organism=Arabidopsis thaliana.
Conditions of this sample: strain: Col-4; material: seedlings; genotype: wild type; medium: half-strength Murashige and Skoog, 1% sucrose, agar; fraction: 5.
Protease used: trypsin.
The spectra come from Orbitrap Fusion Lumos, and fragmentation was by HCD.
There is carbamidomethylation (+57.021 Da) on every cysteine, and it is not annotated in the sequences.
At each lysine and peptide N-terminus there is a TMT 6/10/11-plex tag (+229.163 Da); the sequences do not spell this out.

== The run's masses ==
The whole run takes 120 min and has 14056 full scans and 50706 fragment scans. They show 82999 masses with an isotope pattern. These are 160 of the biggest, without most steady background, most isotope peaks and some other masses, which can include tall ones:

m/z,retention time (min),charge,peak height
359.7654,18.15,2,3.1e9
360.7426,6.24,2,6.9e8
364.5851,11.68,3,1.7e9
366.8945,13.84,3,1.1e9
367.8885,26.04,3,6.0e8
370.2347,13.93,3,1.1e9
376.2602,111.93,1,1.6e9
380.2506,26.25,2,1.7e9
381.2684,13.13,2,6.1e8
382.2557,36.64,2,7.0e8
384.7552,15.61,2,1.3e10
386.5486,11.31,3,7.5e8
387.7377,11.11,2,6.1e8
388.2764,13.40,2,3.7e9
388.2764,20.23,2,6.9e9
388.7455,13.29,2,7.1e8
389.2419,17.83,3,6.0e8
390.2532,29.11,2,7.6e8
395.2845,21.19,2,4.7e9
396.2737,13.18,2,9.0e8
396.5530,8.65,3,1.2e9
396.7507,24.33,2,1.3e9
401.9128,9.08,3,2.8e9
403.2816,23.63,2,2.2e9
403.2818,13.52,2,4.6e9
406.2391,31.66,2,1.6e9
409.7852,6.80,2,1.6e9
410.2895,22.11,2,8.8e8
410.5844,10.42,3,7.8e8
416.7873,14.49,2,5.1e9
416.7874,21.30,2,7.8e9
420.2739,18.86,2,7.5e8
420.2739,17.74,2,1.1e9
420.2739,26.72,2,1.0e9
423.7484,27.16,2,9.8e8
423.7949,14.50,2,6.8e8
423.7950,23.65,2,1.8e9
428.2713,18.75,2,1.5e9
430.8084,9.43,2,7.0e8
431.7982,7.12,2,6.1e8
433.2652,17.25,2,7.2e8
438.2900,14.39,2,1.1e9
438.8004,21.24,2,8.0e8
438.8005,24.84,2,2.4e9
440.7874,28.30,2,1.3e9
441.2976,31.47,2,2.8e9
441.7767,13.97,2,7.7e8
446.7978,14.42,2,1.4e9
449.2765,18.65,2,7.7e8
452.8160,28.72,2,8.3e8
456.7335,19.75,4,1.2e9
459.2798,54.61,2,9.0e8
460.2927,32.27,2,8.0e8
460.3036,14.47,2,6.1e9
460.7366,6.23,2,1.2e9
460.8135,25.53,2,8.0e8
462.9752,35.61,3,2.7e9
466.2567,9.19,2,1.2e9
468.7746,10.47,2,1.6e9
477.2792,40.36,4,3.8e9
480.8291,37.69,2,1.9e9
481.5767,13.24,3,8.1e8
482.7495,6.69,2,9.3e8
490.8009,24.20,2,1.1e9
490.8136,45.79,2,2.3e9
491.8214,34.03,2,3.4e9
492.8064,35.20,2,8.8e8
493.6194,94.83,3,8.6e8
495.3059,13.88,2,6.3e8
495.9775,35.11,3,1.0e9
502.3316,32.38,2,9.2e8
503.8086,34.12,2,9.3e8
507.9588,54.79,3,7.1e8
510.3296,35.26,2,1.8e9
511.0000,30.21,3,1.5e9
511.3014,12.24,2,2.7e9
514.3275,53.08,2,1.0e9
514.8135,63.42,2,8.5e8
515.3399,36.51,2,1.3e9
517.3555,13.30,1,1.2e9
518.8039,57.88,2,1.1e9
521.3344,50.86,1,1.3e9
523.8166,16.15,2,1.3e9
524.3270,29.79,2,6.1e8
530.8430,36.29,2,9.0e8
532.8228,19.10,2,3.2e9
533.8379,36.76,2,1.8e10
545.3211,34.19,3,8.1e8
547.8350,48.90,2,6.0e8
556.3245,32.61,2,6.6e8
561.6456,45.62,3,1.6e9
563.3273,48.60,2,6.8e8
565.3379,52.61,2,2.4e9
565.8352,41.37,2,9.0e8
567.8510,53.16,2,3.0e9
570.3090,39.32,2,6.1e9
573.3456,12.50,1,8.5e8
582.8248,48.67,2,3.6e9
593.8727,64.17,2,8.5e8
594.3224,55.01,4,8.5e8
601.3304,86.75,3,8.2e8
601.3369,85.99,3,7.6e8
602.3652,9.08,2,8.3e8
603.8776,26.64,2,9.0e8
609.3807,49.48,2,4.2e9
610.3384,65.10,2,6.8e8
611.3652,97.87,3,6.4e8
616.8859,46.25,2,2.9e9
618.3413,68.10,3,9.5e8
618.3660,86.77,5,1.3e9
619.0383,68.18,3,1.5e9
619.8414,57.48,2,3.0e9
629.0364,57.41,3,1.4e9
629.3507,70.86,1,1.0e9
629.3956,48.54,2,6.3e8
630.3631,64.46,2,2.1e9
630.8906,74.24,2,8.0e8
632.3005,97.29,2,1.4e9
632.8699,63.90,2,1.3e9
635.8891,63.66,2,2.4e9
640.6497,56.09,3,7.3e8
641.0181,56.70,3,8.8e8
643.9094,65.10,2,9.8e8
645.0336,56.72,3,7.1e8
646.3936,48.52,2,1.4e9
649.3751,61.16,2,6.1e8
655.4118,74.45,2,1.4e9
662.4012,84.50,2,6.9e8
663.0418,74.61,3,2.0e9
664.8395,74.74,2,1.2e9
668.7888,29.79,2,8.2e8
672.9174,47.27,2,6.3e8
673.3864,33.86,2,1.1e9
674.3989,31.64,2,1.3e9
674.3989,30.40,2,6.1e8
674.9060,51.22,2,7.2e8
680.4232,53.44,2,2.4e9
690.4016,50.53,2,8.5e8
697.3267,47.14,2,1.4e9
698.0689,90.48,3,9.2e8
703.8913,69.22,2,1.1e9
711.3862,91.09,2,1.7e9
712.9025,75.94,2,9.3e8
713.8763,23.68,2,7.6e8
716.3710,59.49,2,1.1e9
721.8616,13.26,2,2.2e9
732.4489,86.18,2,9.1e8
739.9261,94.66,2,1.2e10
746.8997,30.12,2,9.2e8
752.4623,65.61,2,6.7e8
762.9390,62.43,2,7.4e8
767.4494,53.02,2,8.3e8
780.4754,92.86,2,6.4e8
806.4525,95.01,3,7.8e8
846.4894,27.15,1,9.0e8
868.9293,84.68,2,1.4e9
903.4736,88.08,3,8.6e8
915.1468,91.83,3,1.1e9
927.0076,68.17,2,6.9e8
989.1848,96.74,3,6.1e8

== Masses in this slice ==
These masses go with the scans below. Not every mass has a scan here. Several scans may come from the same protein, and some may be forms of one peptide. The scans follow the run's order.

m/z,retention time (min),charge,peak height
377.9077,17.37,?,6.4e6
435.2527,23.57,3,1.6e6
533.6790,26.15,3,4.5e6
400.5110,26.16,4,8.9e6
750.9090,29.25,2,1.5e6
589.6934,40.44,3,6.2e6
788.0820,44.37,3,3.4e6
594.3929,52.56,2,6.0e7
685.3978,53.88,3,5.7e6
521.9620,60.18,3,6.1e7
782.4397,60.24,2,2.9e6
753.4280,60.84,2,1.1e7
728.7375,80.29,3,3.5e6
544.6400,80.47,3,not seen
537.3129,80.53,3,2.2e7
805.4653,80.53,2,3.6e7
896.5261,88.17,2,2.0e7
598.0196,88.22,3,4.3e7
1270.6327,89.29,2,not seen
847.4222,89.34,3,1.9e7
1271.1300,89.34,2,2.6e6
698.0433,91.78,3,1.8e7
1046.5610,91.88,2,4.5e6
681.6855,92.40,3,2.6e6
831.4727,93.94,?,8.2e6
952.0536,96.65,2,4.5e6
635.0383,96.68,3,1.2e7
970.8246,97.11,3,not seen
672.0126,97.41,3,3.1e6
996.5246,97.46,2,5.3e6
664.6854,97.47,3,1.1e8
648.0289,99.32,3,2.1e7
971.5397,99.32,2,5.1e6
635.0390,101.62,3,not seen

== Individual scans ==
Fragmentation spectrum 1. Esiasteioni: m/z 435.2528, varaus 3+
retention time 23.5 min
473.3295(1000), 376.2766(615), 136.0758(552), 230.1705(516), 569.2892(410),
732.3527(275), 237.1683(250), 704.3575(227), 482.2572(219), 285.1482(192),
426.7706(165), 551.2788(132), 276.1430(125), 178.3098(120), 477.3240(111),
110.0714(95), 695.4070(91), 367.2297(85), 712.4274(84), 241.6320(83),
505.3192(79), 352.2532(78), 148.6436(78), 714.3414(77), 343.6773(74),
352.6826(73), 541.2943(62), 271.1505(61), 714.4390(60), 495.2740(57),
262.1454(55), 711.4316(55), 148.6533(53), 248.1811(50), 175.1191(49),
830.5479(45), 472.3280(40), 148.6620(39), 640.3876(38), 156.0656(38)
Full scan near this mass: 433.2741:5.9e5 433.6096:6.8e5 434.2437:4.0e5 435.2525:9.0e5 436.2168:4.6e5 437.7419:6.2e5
Peak assignments: 376.2766 y1, 473.3295 y2, 237.1683 y2^2, 367.2297 b1, 482.2572 b2, 241.6320 b2^2, 569.2892 b3, 285.1482 b3^2, 732.3527 b4, 551.2788 b3-18, 276.1430 b3-18^2, 714.3414 b4-18, 541.2943 a3, 704.3575 a4, 110.0714 immonium H, 136.0758 immonium Y, 230.1705 cleaved tag
Suggested sequence: HDSYVPK (99%)

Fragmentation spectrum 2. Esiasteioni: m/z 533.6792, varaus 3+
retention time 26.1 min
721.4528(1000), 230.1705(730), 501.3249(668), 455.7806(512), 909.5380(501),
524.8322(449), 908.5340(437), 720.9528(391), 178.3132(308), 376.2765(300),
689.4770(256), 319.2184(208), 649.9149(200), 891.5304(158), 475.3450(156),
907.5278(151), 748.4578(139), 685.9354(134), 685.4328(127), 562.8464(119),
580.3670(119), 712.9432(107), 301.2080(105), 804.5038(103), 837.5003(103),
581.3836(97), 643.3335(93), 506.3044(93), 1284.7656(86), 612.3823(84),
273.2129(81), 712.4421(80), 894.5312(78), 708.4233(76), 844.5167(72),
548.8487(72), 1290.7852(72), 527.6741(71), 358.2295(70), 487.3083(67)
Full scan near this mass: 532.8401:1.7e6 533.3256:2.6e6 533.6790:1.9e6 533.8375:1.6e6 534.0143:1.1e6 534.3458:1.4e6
Peak assignments: 376.2765 y1, 475.3450 y2, 689.4770 y4, 804.5038 y5, 581.3836 y6^2, 649.9149 y7^2, 301.2080 b1, 455.7806 b4^2, 506.3044 b5^2, 562.8464 b6^2, 612.3823 b7^2, 273.2129 a1, 527.6741 p-18^3, 230.1705 cleaved tag
Suggested sequence: AHKDTLVK (99%)

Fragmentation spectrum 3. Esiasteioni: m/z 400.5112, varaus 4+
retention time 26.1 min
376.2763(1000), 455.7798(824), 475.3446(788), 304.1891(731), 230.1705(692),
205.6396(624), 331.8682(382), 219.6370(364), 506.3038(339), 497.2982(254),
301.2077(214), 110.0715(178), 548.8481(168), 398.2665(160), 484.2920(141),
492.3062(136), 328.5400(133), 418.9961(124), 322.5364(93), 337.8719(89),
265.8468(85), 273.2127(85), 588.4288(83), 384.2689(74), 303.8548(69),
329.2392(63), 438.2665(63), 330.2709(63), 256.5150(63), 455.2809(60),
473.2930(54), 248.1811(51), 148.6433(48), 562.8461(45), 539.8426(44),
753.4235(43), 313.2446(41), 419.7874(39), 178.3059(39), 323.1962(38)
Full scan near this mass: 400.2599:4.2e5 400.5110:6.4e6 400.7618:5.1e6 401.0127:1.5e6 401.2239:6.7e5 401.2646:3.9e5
Same neutral mass as scan 2, in a different charge state and at about the same time. Recurring here: that scan's b1, b4^2, b5^2, b6^2, y1 and y2.
Peak assignments: 376.2763 y1, 475.3446 y2, 588.4288 y3, 301.2077 b1, 438.2665 b2, 219.6370 b2^2, 398.2665 b3^2, 265.8468 b3^3, 455.7798 b4^2, 304.1891 b4^3, 506.3038 b5^2, 337.8719 b5^3, 562.8461 b6^2, 497.2982 b5-18^2, 273.2127 a1, 473.2930 internal KD, 110.0715 immonium H, 230.1705 cleaved tag
Suggested sequence: AHKDTLVK (99%)

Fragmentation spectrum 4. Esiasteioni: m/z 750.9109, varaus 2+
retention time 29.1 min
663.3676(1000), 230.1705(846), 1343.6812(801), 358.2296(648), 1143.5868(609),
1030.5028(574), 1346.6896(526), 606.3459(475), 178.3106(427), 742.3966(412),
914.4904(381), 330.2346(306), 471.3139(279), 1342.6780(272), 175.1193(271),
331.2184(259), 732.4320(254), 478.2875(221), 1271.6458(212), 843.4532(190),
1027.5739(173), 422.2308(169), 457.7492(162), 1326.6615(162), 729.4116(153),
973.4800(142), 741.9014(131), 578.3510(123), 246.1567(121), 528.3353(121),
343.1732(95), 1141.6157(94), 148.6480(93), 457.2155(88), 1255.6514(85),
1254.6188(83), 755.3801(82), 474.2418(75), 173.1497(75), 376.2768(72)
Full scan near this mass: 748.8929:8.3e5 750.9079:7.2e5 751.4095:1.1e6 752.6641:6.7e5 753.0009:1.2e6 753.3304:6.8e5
Peak assignments: 175.1193 y1, 246.1567 y2, 474.2418 y4, 973.4800 y9, 1030.5028 y10, 1143.5868 y11, 358.2296 b1, 471.3139 b2, 528.3353 b3, 729.4116 b5, 843.4532 b6, 914.4904 b7, 1027.5739 b8, 1141.6157 b9, 1255.6514 b10, 343.1732 y3-17, 457.2155 y4-17, 755.3801 y7-17, 330.2346 a1, 741.9014 p-18^2, 742.3966 p-17^2, 230.1705 cleaved tag
Suggested sequence: QLGSNNALNNAR (99%)

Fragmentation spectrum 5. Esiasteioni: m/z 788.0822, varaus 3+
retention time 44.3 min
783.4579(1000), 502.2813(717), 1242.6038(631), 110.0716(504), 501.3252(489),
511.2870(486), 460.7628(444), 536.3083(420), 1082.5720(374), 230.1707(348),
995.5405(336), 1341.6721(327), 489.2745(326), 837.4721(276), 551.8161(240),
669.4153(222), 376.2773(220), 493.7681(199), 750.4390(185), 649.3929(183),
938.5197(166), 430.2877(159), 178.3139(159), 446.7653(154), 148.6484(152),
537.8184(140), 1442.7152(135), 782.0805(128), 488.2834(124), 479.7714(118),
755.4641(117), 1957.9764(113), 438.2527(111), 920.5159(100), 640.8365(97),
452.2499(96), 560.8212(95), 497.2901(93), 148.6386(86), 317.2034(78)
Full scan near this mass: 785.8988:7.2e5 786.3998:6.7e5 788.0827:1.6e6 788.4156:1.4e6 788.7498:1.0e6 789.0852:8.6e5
Peak assignments: 376.2773 y1, 536.3083 y2, 649.3929 y3, 750.4390 y4, 837.4721 y5, 938.5197 y6, 995.5405 y7, 1082.5720 y8, 1242.6038 y9, 1341.6721 y10, 1442.7152 y11, 317.2034 b1, 430.2877 b2, 501.3252 b3, 669.4153 b5, 783.4579 b6, 920.5159 b7, 460.7628 b7^2, 511.2870 b8^2, 560.8212 b9^2, 640.8365 b10^2, 489.2745 y7-18^2, 452.2499 b7-17^2, 502.2813 b8-18^2, 551.8161 b9-18^2, 755.4641 a6, 782.0805 p-18^3, 110.0716 immonium H, 230.1707 cleaved tag
Suggested sequence: SIAPANHTVCSGTSTLCK (99%)

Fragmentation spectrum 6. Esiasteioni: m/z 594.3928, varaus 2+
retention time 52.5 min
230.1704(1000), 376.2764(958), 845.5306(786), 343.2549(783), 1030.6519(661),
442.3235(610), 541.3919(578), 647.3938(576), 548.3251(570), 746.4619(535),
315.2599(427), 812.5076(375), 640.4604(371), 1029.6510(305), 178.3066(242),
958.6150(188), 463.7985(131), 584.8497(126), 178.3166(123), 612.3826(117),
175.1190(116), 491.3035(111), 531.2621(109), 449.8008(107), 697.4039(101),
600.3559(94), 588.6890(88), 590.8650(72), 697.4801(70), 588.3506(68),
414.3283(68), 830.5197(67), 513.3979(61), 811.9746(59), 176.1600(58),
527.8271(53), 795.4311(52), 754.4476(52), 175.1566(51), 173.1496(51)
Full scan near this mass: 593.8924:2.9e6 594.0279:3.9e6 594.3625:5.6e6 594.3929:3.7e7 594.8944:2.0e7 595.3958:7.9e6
Peak assignments: 376.2764 y1, 491.3035 y2, 548.3251 y3, 647.3938 y4, 746.4619 y5, 845.5306 y6, 343.2549 b1, 442.3235 b2, 541.3919 b3, 640.4604 b4, 697.4801 b5, 812.5076 b6, 315.2599 a1, 414.3283 a2, 513.3979 a3, 230.1704 cleaved tag
Suggested sequence: IVVVGDK (99%)

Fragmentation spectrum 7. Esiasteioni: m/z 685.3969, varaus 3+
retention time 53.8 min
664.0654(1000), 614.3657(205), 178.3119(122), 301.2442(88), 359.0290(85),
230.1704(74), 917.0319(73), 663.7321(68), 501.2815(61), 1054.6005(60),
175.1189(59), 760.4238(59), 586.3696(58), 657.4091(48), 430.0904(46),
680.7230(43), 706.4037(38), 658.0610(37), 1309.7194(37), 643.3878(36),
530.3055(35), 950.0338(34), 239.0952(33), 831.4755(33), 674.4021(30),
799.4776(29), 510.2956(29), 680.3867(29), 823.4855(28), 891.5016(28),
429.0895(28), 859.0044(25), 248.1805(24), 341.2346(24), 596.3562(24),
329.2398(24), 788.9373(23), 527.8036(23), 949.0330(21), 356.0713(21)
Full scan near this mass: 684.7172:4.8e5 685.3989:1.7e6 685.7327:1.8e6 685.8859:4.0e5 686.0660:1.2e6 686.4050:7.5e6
Peak assignments: 175.1189 y1, 530.3055 y6, 643.3878 y7, 799.4776 y9, 1054.6005 y12, 527.8036 y12^2, 1309.7194 y15, 329.2398 b1, 706.4037 b12^2, 301.2442 a1, 664.0654 p-64^3, 230.1704 cleaved tag
Suggested sequence: VM[Oxidation]LRPASPGTGVIAGGAVR (90%)

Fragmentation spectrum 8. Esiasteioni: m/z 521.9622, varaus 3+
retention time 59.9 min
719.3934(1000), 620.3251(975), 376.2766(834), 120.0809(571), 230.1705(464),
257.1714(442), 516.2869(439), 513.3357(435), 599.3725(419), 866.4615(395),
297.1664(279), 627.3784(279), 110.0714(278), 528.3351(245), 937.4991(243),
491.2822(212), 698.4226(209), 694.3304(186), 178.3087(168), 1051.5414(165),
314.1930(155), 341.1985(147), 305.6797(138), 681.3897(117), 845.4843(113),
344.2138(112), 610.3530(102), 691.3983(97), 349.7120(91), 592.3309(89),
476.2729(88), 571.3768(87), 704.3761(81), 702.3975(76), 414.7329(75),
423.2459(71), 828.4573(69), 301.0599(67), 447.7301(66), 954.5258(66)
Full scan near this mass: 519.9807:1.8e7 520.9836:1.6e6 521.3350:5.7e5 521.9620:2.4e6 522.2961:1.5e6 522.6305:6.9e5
Peak assignments: 376.2766 y1, 513.3357 y2, 257.1714 y2^2, 627.3784 y3, 314.1930 y3^2, 698.4226 y4, 349.7120 y4^2, 845.4843 y5, 423.2459 y5^2, 344.2138 b1, 491.2822 b2, 620.3251 b3, 719.3934 b4, 866.4615 b5, 937.4991 b6, 1051.5414 b7, 610.3530 y3-17, 305.6797 y3-17^2, 681.3897 y4-17, 341.1985 y4-17^2, 828.4573 y5-17, 414.7329 y5-17^2, 592.3309 a3, 691.3983 a4, 516.2869 p-17^3, 110.0714 immonium H, 120.0809 immonium F, 230.1705 cleaved tag
Suggested sequence: NFEVFANHK (99%)

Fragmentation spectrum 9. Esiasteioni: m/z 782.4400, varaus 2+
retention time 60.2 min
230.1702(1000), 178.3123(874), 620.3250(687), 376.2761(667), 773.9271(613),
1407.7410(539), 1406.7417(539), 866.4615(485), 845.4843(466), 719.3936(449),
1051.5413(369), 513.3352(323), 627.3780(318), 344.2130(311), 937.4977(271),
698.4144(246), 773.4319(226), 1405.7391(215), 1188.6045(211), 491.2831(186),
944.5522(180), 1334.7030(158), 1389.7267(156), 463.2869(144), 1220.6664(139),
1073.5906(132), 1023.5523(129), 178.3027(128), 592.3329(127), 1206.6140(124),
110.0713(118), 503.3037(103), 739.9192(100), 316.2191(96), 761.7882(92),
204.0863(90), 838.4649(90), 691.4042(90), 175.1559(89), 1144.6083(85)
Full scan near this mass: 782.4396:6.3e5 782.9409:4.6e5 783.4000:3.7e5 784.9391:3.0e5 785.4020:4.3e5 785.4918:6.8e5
Same neutral mass as scan 8, at another charge and at about the same time. The peaks in common include that scan's b5, b6, b7, y1, y2, y3, y4 and y5.
Peak assignments: 376.2761 y1, 513.3352 y2, 627.3780 y3, 698.4144 y4, 845.4843 y5, 944.5522 y6, 1073.5906 y7, 1220.6664 y8, 344.2130 b1, 491.2831 b2, 620.3250 b3, 719.3936 b4, 866.4615 b5, 937.4977 b6, 1051.5413 b7, 1188.6045 b8, 316.2191 a1, 463.2869 a2, 592.3329 a3, 838.4649 a5, 1023.5523 a7, 773.4319 p-18^2, 773.9271 p-17^2, 110.0713 immonium H, 230.1702 cleaved tag
Suggested sequence: NFEVFANHK (99%)

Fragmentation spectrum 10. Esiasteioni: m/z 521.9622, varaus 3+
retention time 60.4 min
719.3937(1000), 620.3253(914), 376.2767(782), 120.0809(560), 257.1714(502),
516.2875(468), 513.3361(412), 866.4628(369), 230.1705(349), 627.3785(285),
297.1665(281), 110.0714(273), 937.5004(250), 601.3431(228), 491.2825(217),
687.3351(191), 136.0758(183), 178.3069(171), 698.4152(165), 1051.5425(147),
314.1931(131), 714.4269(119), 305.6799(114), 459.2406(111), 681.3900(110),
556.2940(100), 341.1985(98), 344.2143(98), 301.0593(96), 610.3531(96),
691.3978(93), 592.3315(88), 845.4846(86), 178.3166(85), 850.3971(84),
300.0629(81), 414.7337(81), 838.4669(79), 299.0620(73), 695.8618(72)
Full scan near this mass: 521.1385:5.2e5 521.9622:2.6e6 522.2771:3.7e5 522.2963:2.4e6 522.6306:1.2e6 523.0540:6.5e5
Same precursor as scan 8. Shared peaks include scan 8's b7, y1, y2, y2^2, y3, y3^2, y4 and y5.
Peak assignments: 376.2767 y1, 513.3361 y2, 257.1714 y2^2, 627.3785 y3, 314.1931 y3^2, 698.4152 y4, 845.4846 y5, 344.2143 b1, 491.2825 b2, 620.3253 b3, 719.3937 b4, 866.4628 b5, 937.5004 b6, 1051.5425 b7, 610.3531 y3-17, 305.6799 y3-17^2, 681.3900 y4-17, 341.1985 y4-17^2, 414.7337 y5-17^2, 592.3315 a3, 691.3978 a4, 838.4669 a5, 516.2875 p-17^3, 110.0714 immonium H, 120.0809 immonium F, 230.1705 cleaved tag
Suggested sequence: NFEVFANHK (99%)
Likely interfering peptide: NDPMYLGLQQR (3+), giving 459.2406 b2, 556.2940 b3, 601.3431 y5, 687.3351 b4, 714.4269 y6, 850.3971 b5

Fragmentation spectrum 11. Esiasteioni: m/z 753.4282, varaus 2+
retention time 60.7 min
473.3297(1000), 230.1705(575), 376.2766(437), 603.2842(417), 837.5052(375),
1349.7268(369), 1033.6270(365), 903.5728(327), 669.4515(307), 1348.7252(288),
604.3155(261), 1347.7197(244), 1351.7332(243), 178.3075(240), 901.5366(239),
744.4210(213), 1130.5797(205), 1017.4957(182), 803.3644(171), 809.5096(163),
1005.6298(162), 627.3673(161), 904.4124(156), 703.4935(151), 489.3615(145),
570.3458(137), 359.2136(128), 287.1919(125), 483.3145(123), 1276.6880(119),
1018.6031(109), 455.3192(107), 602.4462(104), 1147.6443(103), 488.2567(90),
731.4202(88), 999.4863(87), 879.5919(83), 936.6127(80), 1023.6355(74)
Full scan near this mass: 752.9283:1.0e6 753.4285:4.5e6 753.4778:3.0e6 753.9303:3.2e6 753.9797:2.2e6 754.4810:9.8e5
Peak assignments: 376.2766 y1, 489.3615 y2, 602.4462 y3, 703.4935 y4, 903.5728 y6, 1018.6031 y7, 1147.6443 y8, 359.2136 b1, 488.2567 b2, 603.2842 b3, 803.3644 b5, 904.4124 b6, 1017.4957 b7, 1130.5797 b8, 999.4863 b7-18, 744.4210 p-18^2, 230.1705 cleaved tag
Suggested sequence: EEDAETLLK (99%)
Likely interfering peptide: GPVSGPLPVPK (2+), giving 473.3297 y2, 483.3145 b3, 570.3458 b4, 627.3673 b5, 669.4515 y4, 837.5052 b7, 879.5919 y6, 936.6127 y7, 1033.6270 b9

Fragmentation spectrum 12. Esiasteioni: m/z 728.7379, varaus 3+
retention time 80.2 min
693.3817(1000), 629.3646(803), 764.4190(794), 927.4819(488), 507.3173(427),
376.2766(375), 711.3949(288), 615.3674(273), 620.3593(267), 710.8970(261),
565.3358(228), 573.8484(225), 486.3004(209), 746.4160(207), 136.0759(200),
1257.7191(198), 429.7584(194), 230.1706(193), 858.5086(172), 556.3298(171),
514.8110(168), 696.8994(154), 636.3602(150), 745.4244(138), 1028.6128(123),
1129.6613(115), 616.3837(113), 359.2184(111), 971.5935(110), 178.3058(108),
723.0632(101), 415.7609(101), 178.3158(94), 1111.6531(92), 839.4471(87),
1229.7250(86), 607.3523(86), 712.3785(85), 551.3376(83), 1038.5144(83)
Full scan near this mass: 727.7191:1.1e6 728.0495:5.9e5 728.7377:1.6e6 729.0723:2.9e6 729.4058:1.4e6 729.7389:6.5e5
Peak assignments: 376.2766 y1, 507.3173 y2, 636.3602 y3, 693.3817 y4, 764.4190 y5, 927.4819 y6, 745.4244 b4, 858.5086 b5, 429.7584 b5^2, 971.5935 b6, 486.3004 b6^2, 1028.6128 b7, 514.8110 b7^2, 1129.6613 b8, 565.3358 b8^2, 1257.7191 b9, 629.3646 b9^2, 710.8970 b10^2, 746.4160 b11^2, 839.4471 b13^2, 1038.5144 y7-17, 711.3949 y11-18^2, 1111.6531 b8-18, 556.3298 b8-18^2, 620.3593 b9-18^2, 1229.7250 a9, 723.0632 p-17^3, 136.0759 immonium Y, 230.1706 cleaved tag
Suggested sequence: REMVILGTQYAGEMK (99%)

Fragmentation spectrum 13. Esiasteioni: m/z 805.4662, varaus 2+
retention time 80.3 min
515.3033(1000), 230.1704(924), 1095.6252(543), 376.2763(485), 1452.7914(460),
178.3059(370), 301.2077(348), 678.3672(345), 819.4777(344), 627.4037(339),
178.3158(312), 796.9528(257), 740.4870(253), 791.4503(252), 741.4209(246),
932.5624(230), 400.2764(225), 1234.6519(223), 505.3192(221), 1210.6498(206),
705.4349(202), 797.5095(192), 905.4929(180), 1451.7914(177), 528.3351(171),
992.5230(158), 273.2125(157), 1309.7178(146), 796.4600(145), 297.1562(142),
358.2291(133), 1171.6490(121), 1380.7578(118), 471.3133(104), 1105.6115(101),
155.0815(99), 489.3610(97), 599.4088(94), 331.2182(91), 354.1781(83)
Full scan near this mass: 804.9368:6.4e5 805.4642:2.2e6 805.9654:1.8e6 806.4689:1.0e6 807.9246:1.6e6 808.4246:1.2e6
Peak assignments: 376.2763 y1, 505.3192 y2, 705.4349 y4, 819.4777 y5, 932.5624 y6, 1095.6252 y7, 1210.6498 y8, 1309.7178 y9, 301.2077 b1, 400.2764 b2, 515.3033 b3, 678.3672 b4, 791.4503 b5, 905.4929 b6, 992.5230 b7, 1105.6115 b8, 1234.6519 b9, 273.2125 a1, 796.4600 p-18^2, 796.9528 p-17^2, 230.1704 cleaved tag
Suggested sequence: AVDYLNSLEK (99%)

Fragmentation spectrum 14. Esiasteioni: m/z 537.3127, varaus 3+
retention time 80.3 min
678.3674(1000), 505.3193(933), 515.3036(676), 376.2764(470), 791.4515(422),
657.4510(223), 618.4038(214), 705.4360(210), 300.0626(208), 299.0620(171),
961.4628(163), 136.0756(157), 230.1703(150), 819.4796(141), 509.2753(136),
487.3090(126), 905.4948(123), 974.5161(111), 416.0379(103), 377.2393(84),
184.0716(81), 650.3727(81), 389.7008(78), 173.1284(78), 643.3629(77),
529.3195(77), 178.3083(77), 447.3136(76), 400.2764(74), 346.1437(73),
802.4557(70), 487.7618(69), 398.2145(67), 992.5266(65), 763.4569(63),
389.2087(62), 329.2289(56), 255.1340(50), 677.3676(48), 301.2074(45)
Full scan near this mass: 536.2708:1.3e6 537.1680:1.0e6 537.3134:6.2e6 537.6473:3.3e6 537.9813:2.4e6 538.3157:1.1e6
The same neutral mass as scan 13, in a different charge state and at about the same time. Shared peaks include that scan's b4, b5, b6, b7, y1, y2, y4 and y5.
Peak assignments: 376.2764 y1, 505.3193 y2, 618.4038 y3, 705.4360 y4, 819.4796 y5, 301.2074 b1, 400.2764 b2, 515.3036 b3, 678.3674 b4, 791.4515 b5, 905.4948 b6, 992.5266 b7, 802.4557 y5-17, 974.5161 b7-18, 487.3090 a3, 650.3727 a4, 763.4569 a5, 136.0756 immonium Y, 230.1703 cleaved tag
Suggested sequence: AVDYLNSLEK (99%)

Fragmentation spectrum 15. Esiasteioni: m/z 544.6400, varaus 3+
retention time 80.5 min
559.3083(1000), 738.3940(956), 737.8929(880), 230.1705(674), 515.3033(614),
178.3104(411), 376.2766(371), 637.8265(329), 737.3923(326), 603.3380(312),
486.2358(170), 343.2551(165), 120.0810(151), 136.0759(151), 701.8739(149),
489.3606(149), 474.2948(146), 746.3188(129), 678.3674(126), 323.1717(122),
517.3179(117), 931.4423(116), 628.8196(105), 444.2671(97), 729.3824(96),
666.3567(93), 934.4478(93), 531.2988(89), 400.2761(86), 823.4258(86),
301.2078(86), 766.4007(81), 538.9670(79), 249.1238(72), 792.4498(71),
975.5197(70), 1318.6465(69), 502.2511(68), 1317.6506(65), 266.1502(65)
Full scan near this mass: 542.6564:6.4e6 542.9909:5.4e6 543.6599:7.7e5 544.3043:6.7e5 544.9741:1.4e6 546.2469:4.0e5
Against scan 13, the neutral mass is about 21.98 Da heavier. Shared peaks include that scan's b1, b2, b3, b4 and y1.
Peak assignments: 376.2766 y1, 559.3083 y7^2, 666.3567 y9^2, 301.2078 b1, 400.2761 b2, 515.3033 b3, 678.3674 b4, 538.9670 p-17^3, 136.0759 immonium Y, 230.1705 cleaved tag
Suggested sequence: AVDYLNSLEK with a sodium ion in place of a proton (+21.982 Da); the site is not settled (85%)

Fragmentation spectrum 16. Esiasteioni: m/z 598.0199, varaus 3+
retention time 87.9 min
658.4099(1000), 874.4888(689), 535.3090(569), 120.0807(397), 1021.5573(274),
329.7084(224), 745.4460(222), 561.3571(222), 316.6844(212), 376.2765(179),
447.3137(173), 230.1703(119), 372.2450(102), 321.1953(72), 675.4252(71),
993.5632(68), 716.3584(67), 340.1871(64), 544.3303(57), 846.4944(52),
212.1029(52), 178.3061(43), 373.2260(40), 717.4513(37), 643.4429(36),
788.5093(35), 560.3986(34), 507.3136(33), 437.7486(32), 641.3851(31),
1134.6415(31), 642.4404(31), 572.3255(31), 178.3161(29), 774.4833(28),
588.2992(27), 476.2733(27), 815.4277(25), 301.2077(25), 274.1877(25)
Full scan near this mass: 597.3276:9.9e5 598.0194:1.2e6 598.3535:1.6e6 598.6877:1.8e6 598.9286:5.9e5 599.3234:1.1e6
Peak assignments: 376.2765 y1, 447.3137 y2, 561.3571 y3, 658.4099 y4, 329.7084 y4^2, 301.2077 b1, 372.2450 b2, 535.3090 b3, 745.4460 b5, 874.4888 b6, 1021.5573 b7, 1134.6415 b8, 544.3303 y3-17, 641.3851 y4-17, 321.1953 y4-17^2, 507.3136 a3, 717.4513 a5, 846.4944 a6, 993.5632 a7, 212.1029 internal PN, 340.1871 internal PIE, 120.0807 immonium F, 230.1703 cleaved tag
Suggested sequence: AAYPIEFIPNAK (99%)

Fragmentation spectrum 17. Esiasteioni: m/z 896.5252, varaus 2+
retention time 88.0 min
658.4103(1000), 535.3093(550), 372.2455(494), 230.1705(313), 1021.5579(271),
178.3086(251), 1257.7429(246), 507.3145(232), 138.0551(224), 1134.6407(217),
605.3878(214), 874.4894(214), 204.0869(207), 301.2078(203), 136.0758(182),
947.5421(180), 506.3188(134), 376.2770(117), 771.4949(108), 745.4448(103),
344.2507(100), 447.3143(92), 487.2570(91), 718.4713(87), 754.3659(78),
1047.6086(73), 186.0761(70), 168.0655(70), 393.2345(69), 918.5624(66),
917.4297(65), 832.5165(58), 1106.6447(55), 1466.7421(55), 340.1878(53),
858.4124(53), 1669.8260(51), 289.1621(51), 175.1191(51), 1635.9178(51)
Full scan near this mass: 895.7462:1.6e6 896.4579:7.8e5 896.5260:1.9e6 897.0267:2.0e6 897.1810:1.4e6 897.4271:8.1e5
Same neutral mass as scan 16, at another charge and at about the same time. The peaks in common include scan 16's b3, b5, b6, b7, b8, y1, y2 and y4.
Peak assignments: 376.2770 y1, 447.3143 y2, 658.4103 y4, 771.4949 y5, 918.5624 y6, 1047.6086 y7, 1257.7429 y9, 301.2078 b1, 372.2455 b2, 535.3093 b3, 745.4448 b5, 874.4894 b6, 1021.5579 b7, 1134.6407 b8, 344.2507 a2, 507.3145 a3, 1106.6447 a8, 340.1878 internal PIE, 487.2570 internal PIEF, 136.0758 immonium Y, 230.1705 cleaved tag
Suggested sequence: AAYPIEFIPNAK (99%)

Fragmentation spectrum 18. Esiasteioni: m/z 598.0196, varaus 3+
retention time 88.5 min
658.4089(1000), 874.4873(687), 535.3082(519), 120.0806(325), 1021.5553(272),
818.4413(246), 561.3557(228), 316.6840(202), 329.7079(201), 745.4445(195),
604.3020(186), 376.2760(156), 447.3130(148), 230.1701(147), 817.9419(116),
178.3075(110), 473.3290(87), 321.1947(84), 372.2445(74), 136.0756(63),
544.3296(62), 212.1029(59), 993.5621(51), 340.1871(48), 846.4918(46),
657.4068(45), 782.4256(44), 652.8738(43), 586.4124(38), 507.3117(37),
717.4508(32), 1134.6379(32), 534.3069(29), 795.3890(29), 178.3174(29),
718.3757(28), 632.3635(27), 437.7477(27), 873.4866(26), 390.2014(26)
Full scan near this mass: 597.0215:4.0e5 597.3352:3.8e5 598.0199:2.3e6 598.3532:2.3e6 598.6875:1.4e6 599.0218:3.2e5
The same precursor as scan 16. Shared peaks include scan 16's b6, b7, b8, y1, y2, y3, y4 and y4^2.
Peak assignments: 376.2760 y1, 447.3130 y2, 561.3557 y3, 658.4089 y4, 329.7079 y4^2, 372.2445 b2, 535.3082 b3, 632.3635 b4, 745.4445 b5, 874.4873 b6, 1021.5553 b7, 1134.6379 b8, 544.3296 y3-17, 321.1947 y4-17^2, 507.3117 a3, 717.4508 a5, 846.4918 a6, 993.5621 a7, 212.1029 internal PN, 340.1871 internal PIE, 390.2014 internal IEF, 120.0806 immonium F, 136.0756 immonium Y, 230.1701 cleaved tag
Suggested sequence: AAYPIEFIPNAK (99%)

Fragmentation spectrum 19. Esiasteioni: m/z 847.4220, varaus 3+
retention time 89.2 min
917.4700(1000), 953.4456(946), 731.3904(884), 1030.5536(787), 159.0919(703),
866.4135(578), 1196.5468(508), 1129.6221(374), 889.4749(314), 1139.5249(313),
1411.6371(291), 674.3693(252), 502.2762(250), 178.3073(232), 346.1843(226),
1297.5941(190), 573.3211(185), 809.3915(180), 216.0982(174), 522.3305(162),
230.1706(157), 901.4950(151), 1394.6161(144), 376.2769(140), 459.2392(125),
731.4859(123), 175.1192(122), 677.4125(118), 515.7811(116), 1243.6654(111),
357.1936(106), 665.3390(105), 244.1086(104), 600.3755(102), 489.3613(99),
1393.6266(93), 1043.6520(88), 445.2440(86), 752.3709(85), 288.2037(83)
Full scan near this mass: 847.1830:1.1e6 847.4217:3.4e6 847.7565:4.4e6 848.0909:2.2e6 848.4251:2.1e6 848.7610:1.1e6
Peak assignments: 175.1192 y1, 346.1843 y3, 665.3390 y6, 752.3709 y7, 809.3915 y8, 866.4135 y9, 953.4456 y10, 1139.5249 y11, 1196.5468 y12, 1297.5941 y13, 1411.6371 y14, 573.3211 b4, 674.3693 b5, 731.3904 b6, 917.4700 b7, 1030.5536 b8, 1129.6221 b9, 1243.6654 b10, 1393.6266 y14-18, 1394.6161 y14-17, 889.4749 a7, 216.0982 internal NT, 244.1086 internal GW, 357.1936 internal GWL, 159.0919 immonium W, 230.1706 cleaved tag
Suggested sequence: SQGATGWLVNTGWSGGSYGVGNR (99%)

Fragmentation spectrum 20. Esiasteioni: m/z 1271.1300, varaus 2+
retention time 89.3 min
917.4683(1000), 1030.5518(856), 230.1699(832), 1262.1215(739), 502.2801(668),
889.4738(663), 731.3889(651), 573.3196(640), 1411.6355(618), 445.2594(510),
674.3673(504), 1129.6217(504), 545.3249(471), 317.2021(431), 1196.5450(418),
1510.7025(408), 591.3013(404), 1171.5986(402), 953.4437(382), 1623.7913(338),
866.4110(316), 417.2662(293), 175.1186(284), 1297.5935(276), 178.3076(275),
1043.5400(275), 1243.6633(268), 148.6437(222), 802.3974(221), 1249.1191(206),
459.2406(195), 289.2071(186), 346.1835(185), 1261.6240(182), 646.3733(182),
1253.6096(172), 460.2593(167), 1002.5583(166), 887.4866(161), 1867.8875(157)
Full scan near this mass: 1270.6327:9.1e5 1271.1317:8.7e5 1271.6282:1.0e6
Peak assignments: 175.1186 y1, 346.1835 y3, 866.4110 y9, 953.4437 y10, 1196.5450 y12, 1297.5935 y13, 1411.6355 y14, 1510.7025 y15, 1623.7913 y16, 317.2021 b1, 445.2594 b2, 502.2801 b3, 573.3196 b4, 674.3673 b5, 731.3889 b6, 917.4683 b7, 1030.5518 b8, 1129.6217 b9, 1243.6633 b10, 289.2071 a1, 417.2662 a2, 545.3249 a4, 646.3733 a5, 889.4738 a7, 1002.5583 a8, 1261.6240 p-18^2, 1262.1215 p-17^2, 230.1699 cleaved tag
Suggested sequence: SQGATGWLVNTGWSGGSYGVGNR as its M+1 isotope (99%)

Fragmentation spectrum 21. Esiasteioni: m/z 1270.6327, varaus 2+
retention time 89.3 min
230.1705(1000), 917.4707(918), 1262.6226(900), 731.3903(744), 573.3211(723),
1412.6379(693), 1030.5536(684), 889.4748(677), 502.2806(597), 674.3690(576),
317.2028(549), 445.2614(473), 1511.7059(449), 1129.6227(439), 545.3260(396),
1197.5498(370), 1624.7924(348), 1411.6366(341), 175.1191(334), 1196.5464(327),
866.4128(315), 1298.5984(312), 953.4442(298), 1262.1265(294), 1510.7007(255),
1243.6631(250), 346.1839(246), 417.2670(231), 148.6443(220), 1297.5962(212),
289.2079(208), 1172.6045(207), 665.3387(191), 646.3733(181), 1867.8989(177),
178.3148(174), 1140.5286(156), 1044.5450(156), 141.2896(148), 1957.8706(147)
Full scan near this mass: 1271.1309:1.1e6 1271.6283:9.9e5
The same neutral mass as scan 19, at another charge and at about the same time. Recurring here: scan 19's y1, y3, y6, y9, y10, y12, y13 and y14.
Peak assignments: 175.1191 y1, 346.1839 y3, 665.3387 y6, 866.4128 y9, 953.4442 y10, 1196.5464 y12, 1297.5962 y13, 1411.6366 y14, 1510.7007 y15, 317.2028 b1, 445.2614 b2, 502.2806 b3, 573.3211 b4, 674.3690 b5, 731.3903 b6, 917.4707 b7, 1030.5536 b8, 1129.6227 b9, 1243.6631 b10, 289.2079 a1, 417.2670 a2, 545.3260 a4, 646.3733 a5, 889.4748 a7, 1262.1265 p-17^2, 230.1705 cleaved tag, 1197.5498 y12 13C, 1298.5984 y13 13C, 1511.7059 y15 13C
Suggested sequence: SQGATGWLVNTGWSGGSYGVGNR (99%)

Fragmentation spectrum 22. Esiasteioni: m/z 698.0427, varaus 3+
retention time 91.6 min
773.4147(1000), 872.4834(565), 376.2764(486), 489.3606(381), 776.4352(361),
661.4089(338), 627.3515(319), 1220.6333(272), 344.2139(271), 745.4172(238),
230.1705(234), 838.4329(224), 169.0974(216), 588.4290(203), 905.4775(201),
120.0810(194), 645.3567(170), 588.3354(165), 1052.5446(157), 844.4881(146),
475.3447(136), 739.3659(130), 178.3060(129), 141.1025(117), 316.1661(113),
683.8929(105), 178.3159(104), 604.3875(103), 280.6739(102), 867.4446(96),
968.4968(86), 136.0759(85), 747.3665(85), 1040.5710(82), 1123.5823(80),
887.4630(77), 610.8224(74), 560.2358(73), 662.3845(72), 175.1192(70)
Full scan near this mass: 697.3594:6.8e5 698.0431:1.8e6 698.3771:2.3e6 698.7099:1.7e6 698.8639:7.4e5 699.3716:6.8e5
Peak assignments: 376.2764 y1, 489.3606 y2, 604.3875 y3, 661.4089 y4, 776.4352 y5, 905.4775 y6, 1052.5446 y7, 1123.5823 y8, 1220.6333 y9, 610.8224 y9^2, 344.2139 b1, 588.3354 b3, 645.3567 b4, 773.4147 b5, 872.4834 b6, 1040.5710 b8, 887.4630 y6-18, 627.3515 b4-18, 745.4172 a5, 844.4881 a6, 141.1025 internal PA-28, 169.0974 internal PA, 316.1661 internal PAF, 560.2358 internal PAFED, 120.0810 immonium F, 230.1705 cleaved tag
Suggested sequence: NPFGQVPAFEDGDLK (99%)

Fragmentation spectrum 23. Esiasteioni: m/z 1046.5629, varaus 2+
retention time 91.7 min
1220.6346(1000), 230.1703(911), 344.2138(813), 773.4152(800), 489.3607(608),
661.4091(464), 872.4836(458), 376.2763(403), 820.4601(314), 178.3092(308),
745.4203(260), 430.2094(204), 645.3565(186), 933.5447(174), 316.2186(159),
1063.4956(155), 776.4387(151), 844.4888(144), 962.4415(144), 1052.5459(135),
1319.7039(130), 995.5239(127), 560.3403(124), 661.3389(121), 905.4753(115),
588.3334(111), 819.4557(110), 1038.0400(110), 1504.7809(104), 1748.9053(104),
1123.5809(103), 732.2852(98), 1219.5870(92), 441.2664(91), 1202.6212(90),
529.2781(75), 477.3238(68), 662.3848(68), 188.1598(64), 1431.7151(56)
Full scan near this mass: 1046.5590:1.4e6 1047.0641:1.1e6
Same neutral mass as scan 22, in a different charge state and at about the same time. The peaks in common include scan 22's y1, y2, y4, y5, y6, y7, y8 and y9.
Peak assignments: 376.2763 y1, 489.3607 y2, 661.4091 y4, 776.4387 y5, 905.4753 y6, 1052.5459 y7, 1123.5809 y8, 1220.6346 y9, 1319.7039 y10, 1504.7809 y12, 1748.9053 y14, 344.2138 b1, 441.2664 b2, 588.3334 b3, 645.3565 b4, 773.4152 b5, 872.4836 b6, 1431.7151 b11, 1202.6212 y9-18, 316.2186 a1, 560.3403 a3, 745.4203 a5, 844.4888 a6, 1038.0400 p-17^2, 430.2094 internal PFGQ, 529.2781 internal PFGQV, 230.1703 cleaved tag
Suggested sequence: NPFGQVPAFEDGDLK (99%)

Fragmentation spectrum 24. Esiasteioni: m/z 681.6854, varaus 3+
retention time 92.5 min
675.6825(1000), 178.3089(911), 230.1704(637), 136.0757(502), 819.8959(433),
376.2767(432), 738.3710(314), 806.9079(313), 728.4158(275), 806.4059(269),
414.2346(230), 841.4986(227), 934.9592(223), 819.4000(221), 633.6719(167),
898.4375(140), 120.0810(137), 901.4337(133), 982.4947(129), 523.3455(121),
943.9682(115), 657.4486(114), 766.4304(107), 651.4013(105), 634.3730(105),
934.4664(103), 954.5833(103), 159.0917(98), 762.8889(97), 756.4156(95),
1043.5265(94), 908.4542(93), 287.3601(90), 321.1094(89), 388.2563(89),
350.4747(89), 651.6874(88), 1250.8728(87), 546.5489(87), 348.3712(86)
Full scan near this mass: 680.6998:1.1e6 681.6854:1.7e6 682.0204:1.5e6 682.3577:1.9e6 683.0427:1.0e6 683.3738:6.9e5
Peak assignments: -
Suggested sequence: unidentified

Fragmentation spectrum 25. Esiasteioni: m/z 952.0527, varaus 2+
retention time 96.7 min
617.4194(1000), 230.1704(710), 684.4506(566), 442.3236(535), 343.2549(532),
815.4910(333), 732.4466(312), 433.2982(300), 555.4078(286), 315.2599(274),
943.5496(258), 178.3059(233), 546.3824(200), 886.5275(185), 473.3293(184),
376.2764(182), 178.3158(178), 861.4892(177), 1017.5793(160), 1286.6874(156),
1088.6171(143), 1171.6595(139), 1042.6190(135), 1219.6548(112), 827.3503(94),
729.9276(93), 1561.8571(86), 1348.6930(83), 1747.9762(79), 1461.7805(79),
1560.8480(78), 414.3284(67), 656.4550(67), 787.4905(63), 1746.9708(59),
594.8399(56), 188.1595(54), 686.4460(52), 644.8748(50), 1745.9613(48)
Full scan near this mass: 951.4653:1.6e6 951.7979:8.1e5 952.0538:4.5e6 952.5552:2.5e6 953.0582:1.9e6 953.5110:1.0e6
Peak assignments: 376.2764 y1, 433.2982 y2, 546.3824 y3, 617.4194 y4, 732.4466 y5, 861.4892 y6, 1017.5793 y8, 1088.6171 y9, 1219.6548 y10, 1348.6930 y11, 1461.7805 y12, 1560.8480 y13, 343.2549 b1, 442.3236 b2, 555.4078 b3, 684.4506 b4, 815.4910 b5, 886.5275 b6, 943.5496 b7, 1042.6190 b8, 1171.6595 b9, 1286.6874 b10, 315.2599 a1, 414.3284 a2, 656.4550 a4, 787.4905 a5, 230.1704 cleaved tag, 1561.8571 y13 13C
Suggested sequence: IVLEMAGVEN[Deamidated]ALGK (99%)

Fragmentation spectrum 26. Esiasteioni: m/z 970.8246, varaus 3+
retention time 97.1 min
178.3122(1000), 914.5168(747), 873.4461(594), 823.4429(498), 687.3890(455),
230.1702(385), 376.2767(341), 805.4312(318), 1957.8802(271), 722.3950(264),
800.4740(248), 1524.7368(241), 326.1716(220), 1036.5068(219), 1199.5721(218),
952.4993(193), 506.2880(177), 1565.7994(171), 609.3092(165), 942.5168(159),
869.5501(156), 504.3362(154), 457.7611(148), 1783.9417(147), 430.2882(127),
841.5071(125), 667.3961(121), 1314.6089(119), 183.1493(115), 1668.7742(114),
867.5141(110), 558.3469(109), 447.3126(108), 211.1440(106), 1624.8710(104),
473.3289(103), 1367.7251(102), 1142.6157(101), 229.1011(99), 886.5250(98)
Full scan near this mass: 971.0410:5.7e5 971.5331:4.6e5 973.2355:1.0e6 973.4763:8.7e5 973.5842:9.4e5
Peak assignments: 873.4461 y8, 1036.5068 y9, 1199.5721 y10, 1314.6089 y11, 1524.7368 y13, 430.2882 b2, 558.3469 b3, 687.3890 b4, 800.4740 b5, 914.5168 b6, 1142.6157 b8, 1367.7251 b11-18, 886.5250 a6, 326.1716 internal PLD, 230.1702 cleaved tag
Suggested sequence: LSQEINPMVGSPLDYYPLQSSGER as its M+1 isotope (99%)

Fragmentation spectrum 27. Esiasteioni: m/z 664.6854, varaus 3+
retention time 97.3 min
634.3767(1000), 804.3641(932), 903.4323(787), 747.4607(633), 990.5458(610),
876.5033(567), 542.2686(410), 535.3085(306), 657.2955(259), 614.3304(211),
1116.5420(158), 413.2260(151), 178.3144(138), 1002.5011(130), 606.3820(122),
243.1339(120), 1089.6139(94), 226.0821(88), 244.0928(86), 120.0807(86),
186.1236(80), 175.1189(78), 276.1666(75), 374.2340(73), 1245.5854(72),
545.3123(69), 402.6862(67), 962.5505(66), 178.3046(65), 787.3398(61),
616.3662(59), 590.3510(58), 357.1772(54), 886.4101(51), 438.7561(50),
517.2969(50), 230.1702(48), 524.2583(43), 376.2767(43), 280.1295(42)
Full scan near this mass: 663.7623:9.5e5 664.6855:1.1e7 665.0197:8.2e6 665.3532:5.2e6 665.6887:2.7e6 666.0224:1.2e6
Peak assignments: 175.1189 y1, 276.1666 y2, 413.2260 y3, 542.2686 y4, 657.2955 y5, 804.3641 y6, 402.6862 y6^2, 903.4323 y7, 1002.5011 y8, 1116.5420 y9, 1245.5854 y10, 535.3085 b3, 634.3767 b4, 747.4607 b5, 876.5033 b6, 990.5458 b7, 1089.6139 b8, 524.2583 y4-18, 787.3398 y6-17, 886.4101 y7-17, 517.2969 b3-18, 616.3662 b4-18, 606.3820 a4, 962.5505 a7, 226.0821 internal EN-18, 243.1339 internal LE, 244.0928 internal EN, 357.1772 internal LEN, 120.0807 immonium F, 230.1702 cleaved tag
Suggested sequence: FGTVLENVVFDEHTR (99%)

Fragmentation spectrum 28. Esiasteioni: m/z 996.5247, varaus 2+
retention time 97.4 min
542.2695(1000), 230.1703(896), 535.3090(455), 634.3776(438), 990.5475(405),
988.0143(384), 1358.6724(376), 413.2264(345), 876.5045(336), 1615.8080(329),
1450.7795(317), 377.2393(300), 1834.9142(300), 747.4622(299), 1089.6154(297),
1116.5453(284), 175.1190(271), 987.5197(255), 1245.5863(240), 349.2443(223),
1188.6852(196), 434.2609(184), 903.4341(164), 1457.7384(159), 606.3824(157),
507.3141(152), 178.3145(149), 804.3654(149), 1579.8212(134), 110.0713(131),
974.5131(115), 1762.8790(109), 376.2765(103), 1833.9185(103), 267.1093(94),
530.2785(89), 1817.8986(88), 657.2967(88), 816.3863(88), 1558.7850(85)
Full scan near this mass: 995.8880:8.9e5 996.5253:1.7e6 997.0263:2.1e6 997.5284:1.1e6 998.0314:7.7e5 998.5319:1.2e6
The same neutral mass as scan 27, in a different charge state and at about the same time. Recurring here: scan 27's y1, y3, y4, y5, y6, y7, y9 and y10.
Peak assignments: 175.1190 y1, 413.2264 y3, 542.2695 y4, 657.2967 y5, 804.3654 y6, 903.4341 y7, 1116.5453 y9, 1245.5863 y10, 1358.6724 y11, 1457.7384 y12, 1558.7850 y13, 1615.8080 y14, 377.2393 b1, 434.2609 b2, 535.3090 b3, 634.3776 b4, 747.4622 b5, 876.5045 b6, 990.5475 b7, 1089.6154 b8, 1188.6852 b9, 1450.7795 b11, 1579.8212 b12, 349.2443 a1, 507.3141 a3, 606.3824 a4, 987.5197 p-18^2, 988.0143 p-17^2, 267.1093 internal EH, 110.0713 immonium H, 230.1703 cleaved tag
Suggested sequence: FGTVLENVVFDEHTR (99%)

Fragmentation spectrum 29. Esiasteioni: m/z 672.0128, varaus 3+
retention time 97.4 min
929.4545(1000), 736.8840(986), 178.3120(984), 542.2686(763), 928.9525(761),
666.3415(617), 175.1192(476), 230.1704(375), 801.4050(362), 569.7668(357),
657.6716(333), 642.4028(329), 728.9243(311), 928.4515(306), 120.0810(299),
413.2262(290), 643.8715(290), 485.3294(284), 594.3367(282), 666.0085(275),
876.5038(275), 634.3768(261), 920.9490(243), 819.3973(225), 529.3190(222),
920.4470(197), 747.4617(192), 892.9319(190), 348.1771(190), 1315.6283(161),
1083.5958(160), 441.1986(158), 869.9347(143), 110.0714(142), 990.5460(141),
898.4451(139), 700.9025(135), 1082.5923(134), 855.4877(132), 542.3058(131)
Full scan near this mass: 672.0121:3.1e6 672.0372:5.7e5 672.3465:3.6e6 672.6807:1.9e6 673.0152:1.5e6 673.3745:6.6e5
Peak assignments: -
Suggested sequence: unassigned

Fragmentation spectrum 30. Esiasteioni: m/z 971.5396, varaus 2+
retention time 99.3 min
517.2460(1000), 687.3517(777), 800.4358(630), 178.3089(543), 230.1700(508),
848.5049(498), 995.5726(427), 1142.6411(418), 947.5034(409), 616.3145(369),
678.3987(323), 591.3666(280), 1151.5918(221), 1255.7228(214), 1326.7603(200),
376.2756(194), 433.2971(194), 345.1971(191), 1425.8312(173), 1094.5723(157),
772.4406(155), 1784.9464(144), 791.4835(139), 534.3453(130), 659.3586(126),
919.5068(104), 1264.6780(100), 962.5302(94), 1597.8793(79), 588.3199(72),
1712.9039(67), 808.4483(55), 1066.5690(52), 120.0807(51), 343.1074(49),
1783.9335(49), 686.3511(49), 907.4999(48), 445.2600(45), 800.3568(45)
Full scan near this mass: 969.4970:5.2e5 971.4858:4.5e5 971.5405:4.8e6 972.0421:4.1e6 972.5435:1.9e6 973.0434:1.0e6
Peak assignments: 376.2756 y1, 433.2971 y2, 534.3453 y3, 591.3666 y4, 678.3987 y5, 791.4835 y6, 848.5049 y7, 995.5726 y8, 1142.6411 y9, 1255.7228 y10, 1326.7603 y11, 1425.8312 y12, 1597.8793 y14, 345.1971 b1, 517.2460 b3, 616.3145 b4, 687.3517 b5, 800.4358 b6, 947.5034 b7, 1094.5723 b8, 1151.5918 b9, 1264.6780 b10, 588.3199 a4, 659.3586 a5, 772.4406 a6, 919.5068 a7, 962.5302 p-18^2, 120.0807 immonium F, 230.1700 cleaved tag
Suggested sequence: DGDVALFFGLSGTGK (99%)

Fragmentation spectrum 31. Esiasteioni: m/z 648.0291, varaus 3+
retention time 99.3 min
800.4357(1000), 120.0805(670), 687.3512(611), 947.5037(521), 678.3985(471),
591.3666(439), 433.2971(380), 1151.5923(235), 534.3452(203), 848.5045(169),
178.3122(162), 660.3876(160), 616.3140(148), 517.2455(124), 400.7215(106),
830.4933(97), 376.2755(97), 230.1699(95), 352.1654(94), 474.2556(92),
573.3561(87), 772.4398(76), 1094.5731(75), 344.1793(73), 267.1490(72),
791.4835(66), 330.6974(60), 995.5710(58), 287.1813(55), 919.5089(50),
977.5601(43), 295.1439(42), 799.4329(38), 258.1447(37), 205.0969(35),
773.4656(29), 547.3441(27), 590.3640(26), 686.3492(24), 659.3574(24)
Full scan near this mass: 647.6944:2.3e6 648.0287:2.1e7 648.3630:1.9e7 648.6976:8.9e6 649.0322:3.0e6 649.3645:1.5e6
Same neutral mass as scan 30, at another charge and at about the same time. The peaks in common include that scan's y1, y2, y3, y4, y5, y6, y7 and y8.
Peak assignments: 376.2755 y1, 433.2971 y2, 534.3452 y3, 591.3666 y4, 678.3985 y5, 791.4835 y6, 848.5045 y7, 995.5710 y8, 517.2455 b3, 616.3140 b4, 687.3512 b5, 800.4357 b6, 947.5037 b7, 1094.5731 b8, 1151.5923 b9, 573.3561 y4-18, 287.1813 y4-18^2, 660.3876 y5-18, 330.6974 y5-18^2, 773.4656 y6-18, 830.4933 y7-18, 977.5601 y8-18, 659.3574 a5, 772.4398 a6, 919.5089 a7, 205.0969 internal FG, 258.1447 internal GLS, 267.1490 internal FF-28, 295.1439 internal FF, 352.1654 internal FFG, 120.0805 immonium F, 230.1699 cleaved tag
Suggested sequence: DGDVALFFGLSGTGK (99%)

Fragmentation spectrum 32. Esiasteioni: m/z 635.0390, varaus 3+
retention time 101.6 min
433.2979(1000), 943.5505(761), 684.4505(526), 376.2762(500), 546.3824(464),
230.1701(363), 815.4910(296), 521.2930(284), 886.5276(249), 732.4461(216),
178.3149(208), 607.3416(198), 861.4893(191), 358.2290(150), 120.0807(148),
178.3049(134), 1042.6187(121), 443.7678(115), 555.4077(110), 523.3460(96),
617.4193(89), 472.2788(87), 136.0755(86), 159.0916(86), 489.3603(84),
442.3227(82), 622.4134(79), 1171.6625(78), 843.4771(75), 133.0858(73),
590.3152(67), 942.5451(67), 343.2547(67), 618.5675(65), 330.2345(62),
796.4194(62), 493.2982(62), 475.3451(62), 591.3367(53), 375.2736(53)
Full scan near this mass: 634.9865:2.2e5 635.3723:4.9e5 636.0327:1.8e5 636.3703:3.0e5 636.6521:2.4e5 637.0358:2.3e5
The same neutral mass as scan 25, at another charge, but 5 min later. Shared peaks include scan 25's b8, b9, y1, y2, y3, y4, y5 and y6.
Peak assignments: 376.2762 y1, 433.2979 y2, 546.3824 y3, 617.4193 y4, 732.4461 y5, 861.4893 y6, 343.2547 b1, 442.3227 b2, 555.4077 b3, 684.4505 b4, 815.4910 b5, 886.5276 b6, 943.5505 b7, 1042.6187 b8, 1171.6625 b9, 843.4771 y6-18, 942.5451 y7-18, 230.1701 cleaved tag
Suggested sequence: IVLEMAGVEN[Deamidated]ALGK (99%)

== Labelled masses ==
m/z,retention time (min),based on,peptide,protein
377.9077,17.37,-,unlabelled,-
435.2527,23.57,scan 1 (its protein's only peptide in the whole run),HDSYVPK,LUC7RL (rests on one peptide)
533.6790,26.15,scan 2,AHKDTLVK,PCK1
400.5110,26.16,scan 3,AHKDTLVK,PCK1
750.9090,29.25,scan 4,QLGSNNALNNAR,rps5
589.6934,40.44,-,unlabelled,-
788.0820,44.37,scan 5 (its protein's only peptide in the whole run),SIAPANHTVCSGTSTLCK,XK1 (rests on one peptide)
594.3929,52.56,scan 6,IVVVGDK,rps5 (or a close relative)
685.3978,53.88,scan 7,VM[Oxidation]LRPASPGTGVIAGGAVR,rps5
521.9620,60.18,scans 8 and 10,NFEVFANHK,PCK1
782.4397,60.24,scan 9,NFEVFANHK,PCK1
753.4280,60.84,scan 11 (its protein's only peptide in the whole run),EEDAETLLK,TIC22L (rests on one peptide)
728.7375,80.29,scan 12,REMVILGTQYAGEMK,PCK1 (or a close relative)
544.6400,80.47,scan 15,AVDYLNSLEK + a sodium ion in place of a proton (+21.982 Da) (site open),PCK1
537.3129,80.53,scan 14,AVDYLNSLEK,PCK1
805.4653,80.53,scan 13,AVDYLNSLEK,PCK1
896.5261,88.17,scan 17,AAYPIEFIPNAK,PCK1
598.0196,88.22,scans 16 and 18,AAYPIEFIPNAK,PCK1
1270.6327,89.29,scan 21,SQGATGWLVNTGWSGGSYGVGNR,PCK1
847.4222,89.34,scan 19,SQGATGWLVNTGWSGGSYGVGNR,PCK1
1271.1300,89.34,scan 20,SQGATGWLVNTGWSGGSYGVGNR as its M+1 isotope,PCK1
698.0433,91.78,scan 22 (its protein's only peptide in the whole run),NPFGQVPAFEDGDLK,GSTF2 (or a close relative) (rests on one peptide)
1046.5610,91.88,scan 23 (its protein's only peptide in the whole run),NPFGQVPAFEDGDLK,GSTF2 (or a close relative) (rests on one peptide)
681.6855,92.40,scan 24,unlabelled,-
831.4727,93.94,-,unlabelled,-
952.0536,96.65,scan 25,IVLEMAGVEN[Deamidated]ALGK,rps5
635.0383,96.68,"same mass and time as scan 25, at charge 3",IVLEMAGVEN[Deamidated]ALGK,rps5
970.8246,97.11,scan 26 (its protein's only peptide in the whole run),LSQEINPMVGSPLDYYPLQSSGER as its M+1 isotope,XK1 (rests on one peptide)
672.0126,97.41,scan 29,unlabelled,-
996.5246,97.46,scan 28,FGTVLENVVFDEHTR,PCK1 (or a close relative)
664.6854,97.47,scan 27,FGTVLENVVFDEHTR,PCK1 (or a close relative)
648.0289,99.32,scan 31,DGDVALFFGLSGTGK,PCK1 (or a close relative)
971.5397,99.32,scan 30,DGDVALFFGLSGTGK,PCK1 (or a close relative)
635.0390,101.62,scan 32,IVLEMAGVEN[Deamidated]ALGK,rps5

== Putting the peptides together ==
- Scans 2, 3, 8, 9, 10, 12, 13, 14, 15, 16, 17, 18, 19, 20, 21, 27, 28, 30 and 31: 8 peptides of Phosphoenolpyruvate carboxykinase (ATP) 1 (PCK1, Q9T074). These scans cover residues 229-238, 319-333, 361-375, 427-441, 456-467, 552-574, 630-637 and 645-653 of its 671 residues. 3 of the peptides could also come from a close relative.
- Scans 4, 6, 7, 25 and 32: 4 peptides of Small ribosomal subunit protein uS5c (rps5, P93014). These scans cover residues 172-178 and 231-275 of its 303 residues. 1 of the peptides could also come from a close relative.
- Scans 5 and 26: 2 peptides of D-ribulose kinase (XK1, Q8L794). These scans cover residues 161-178 and 353-376 of its 478 residues.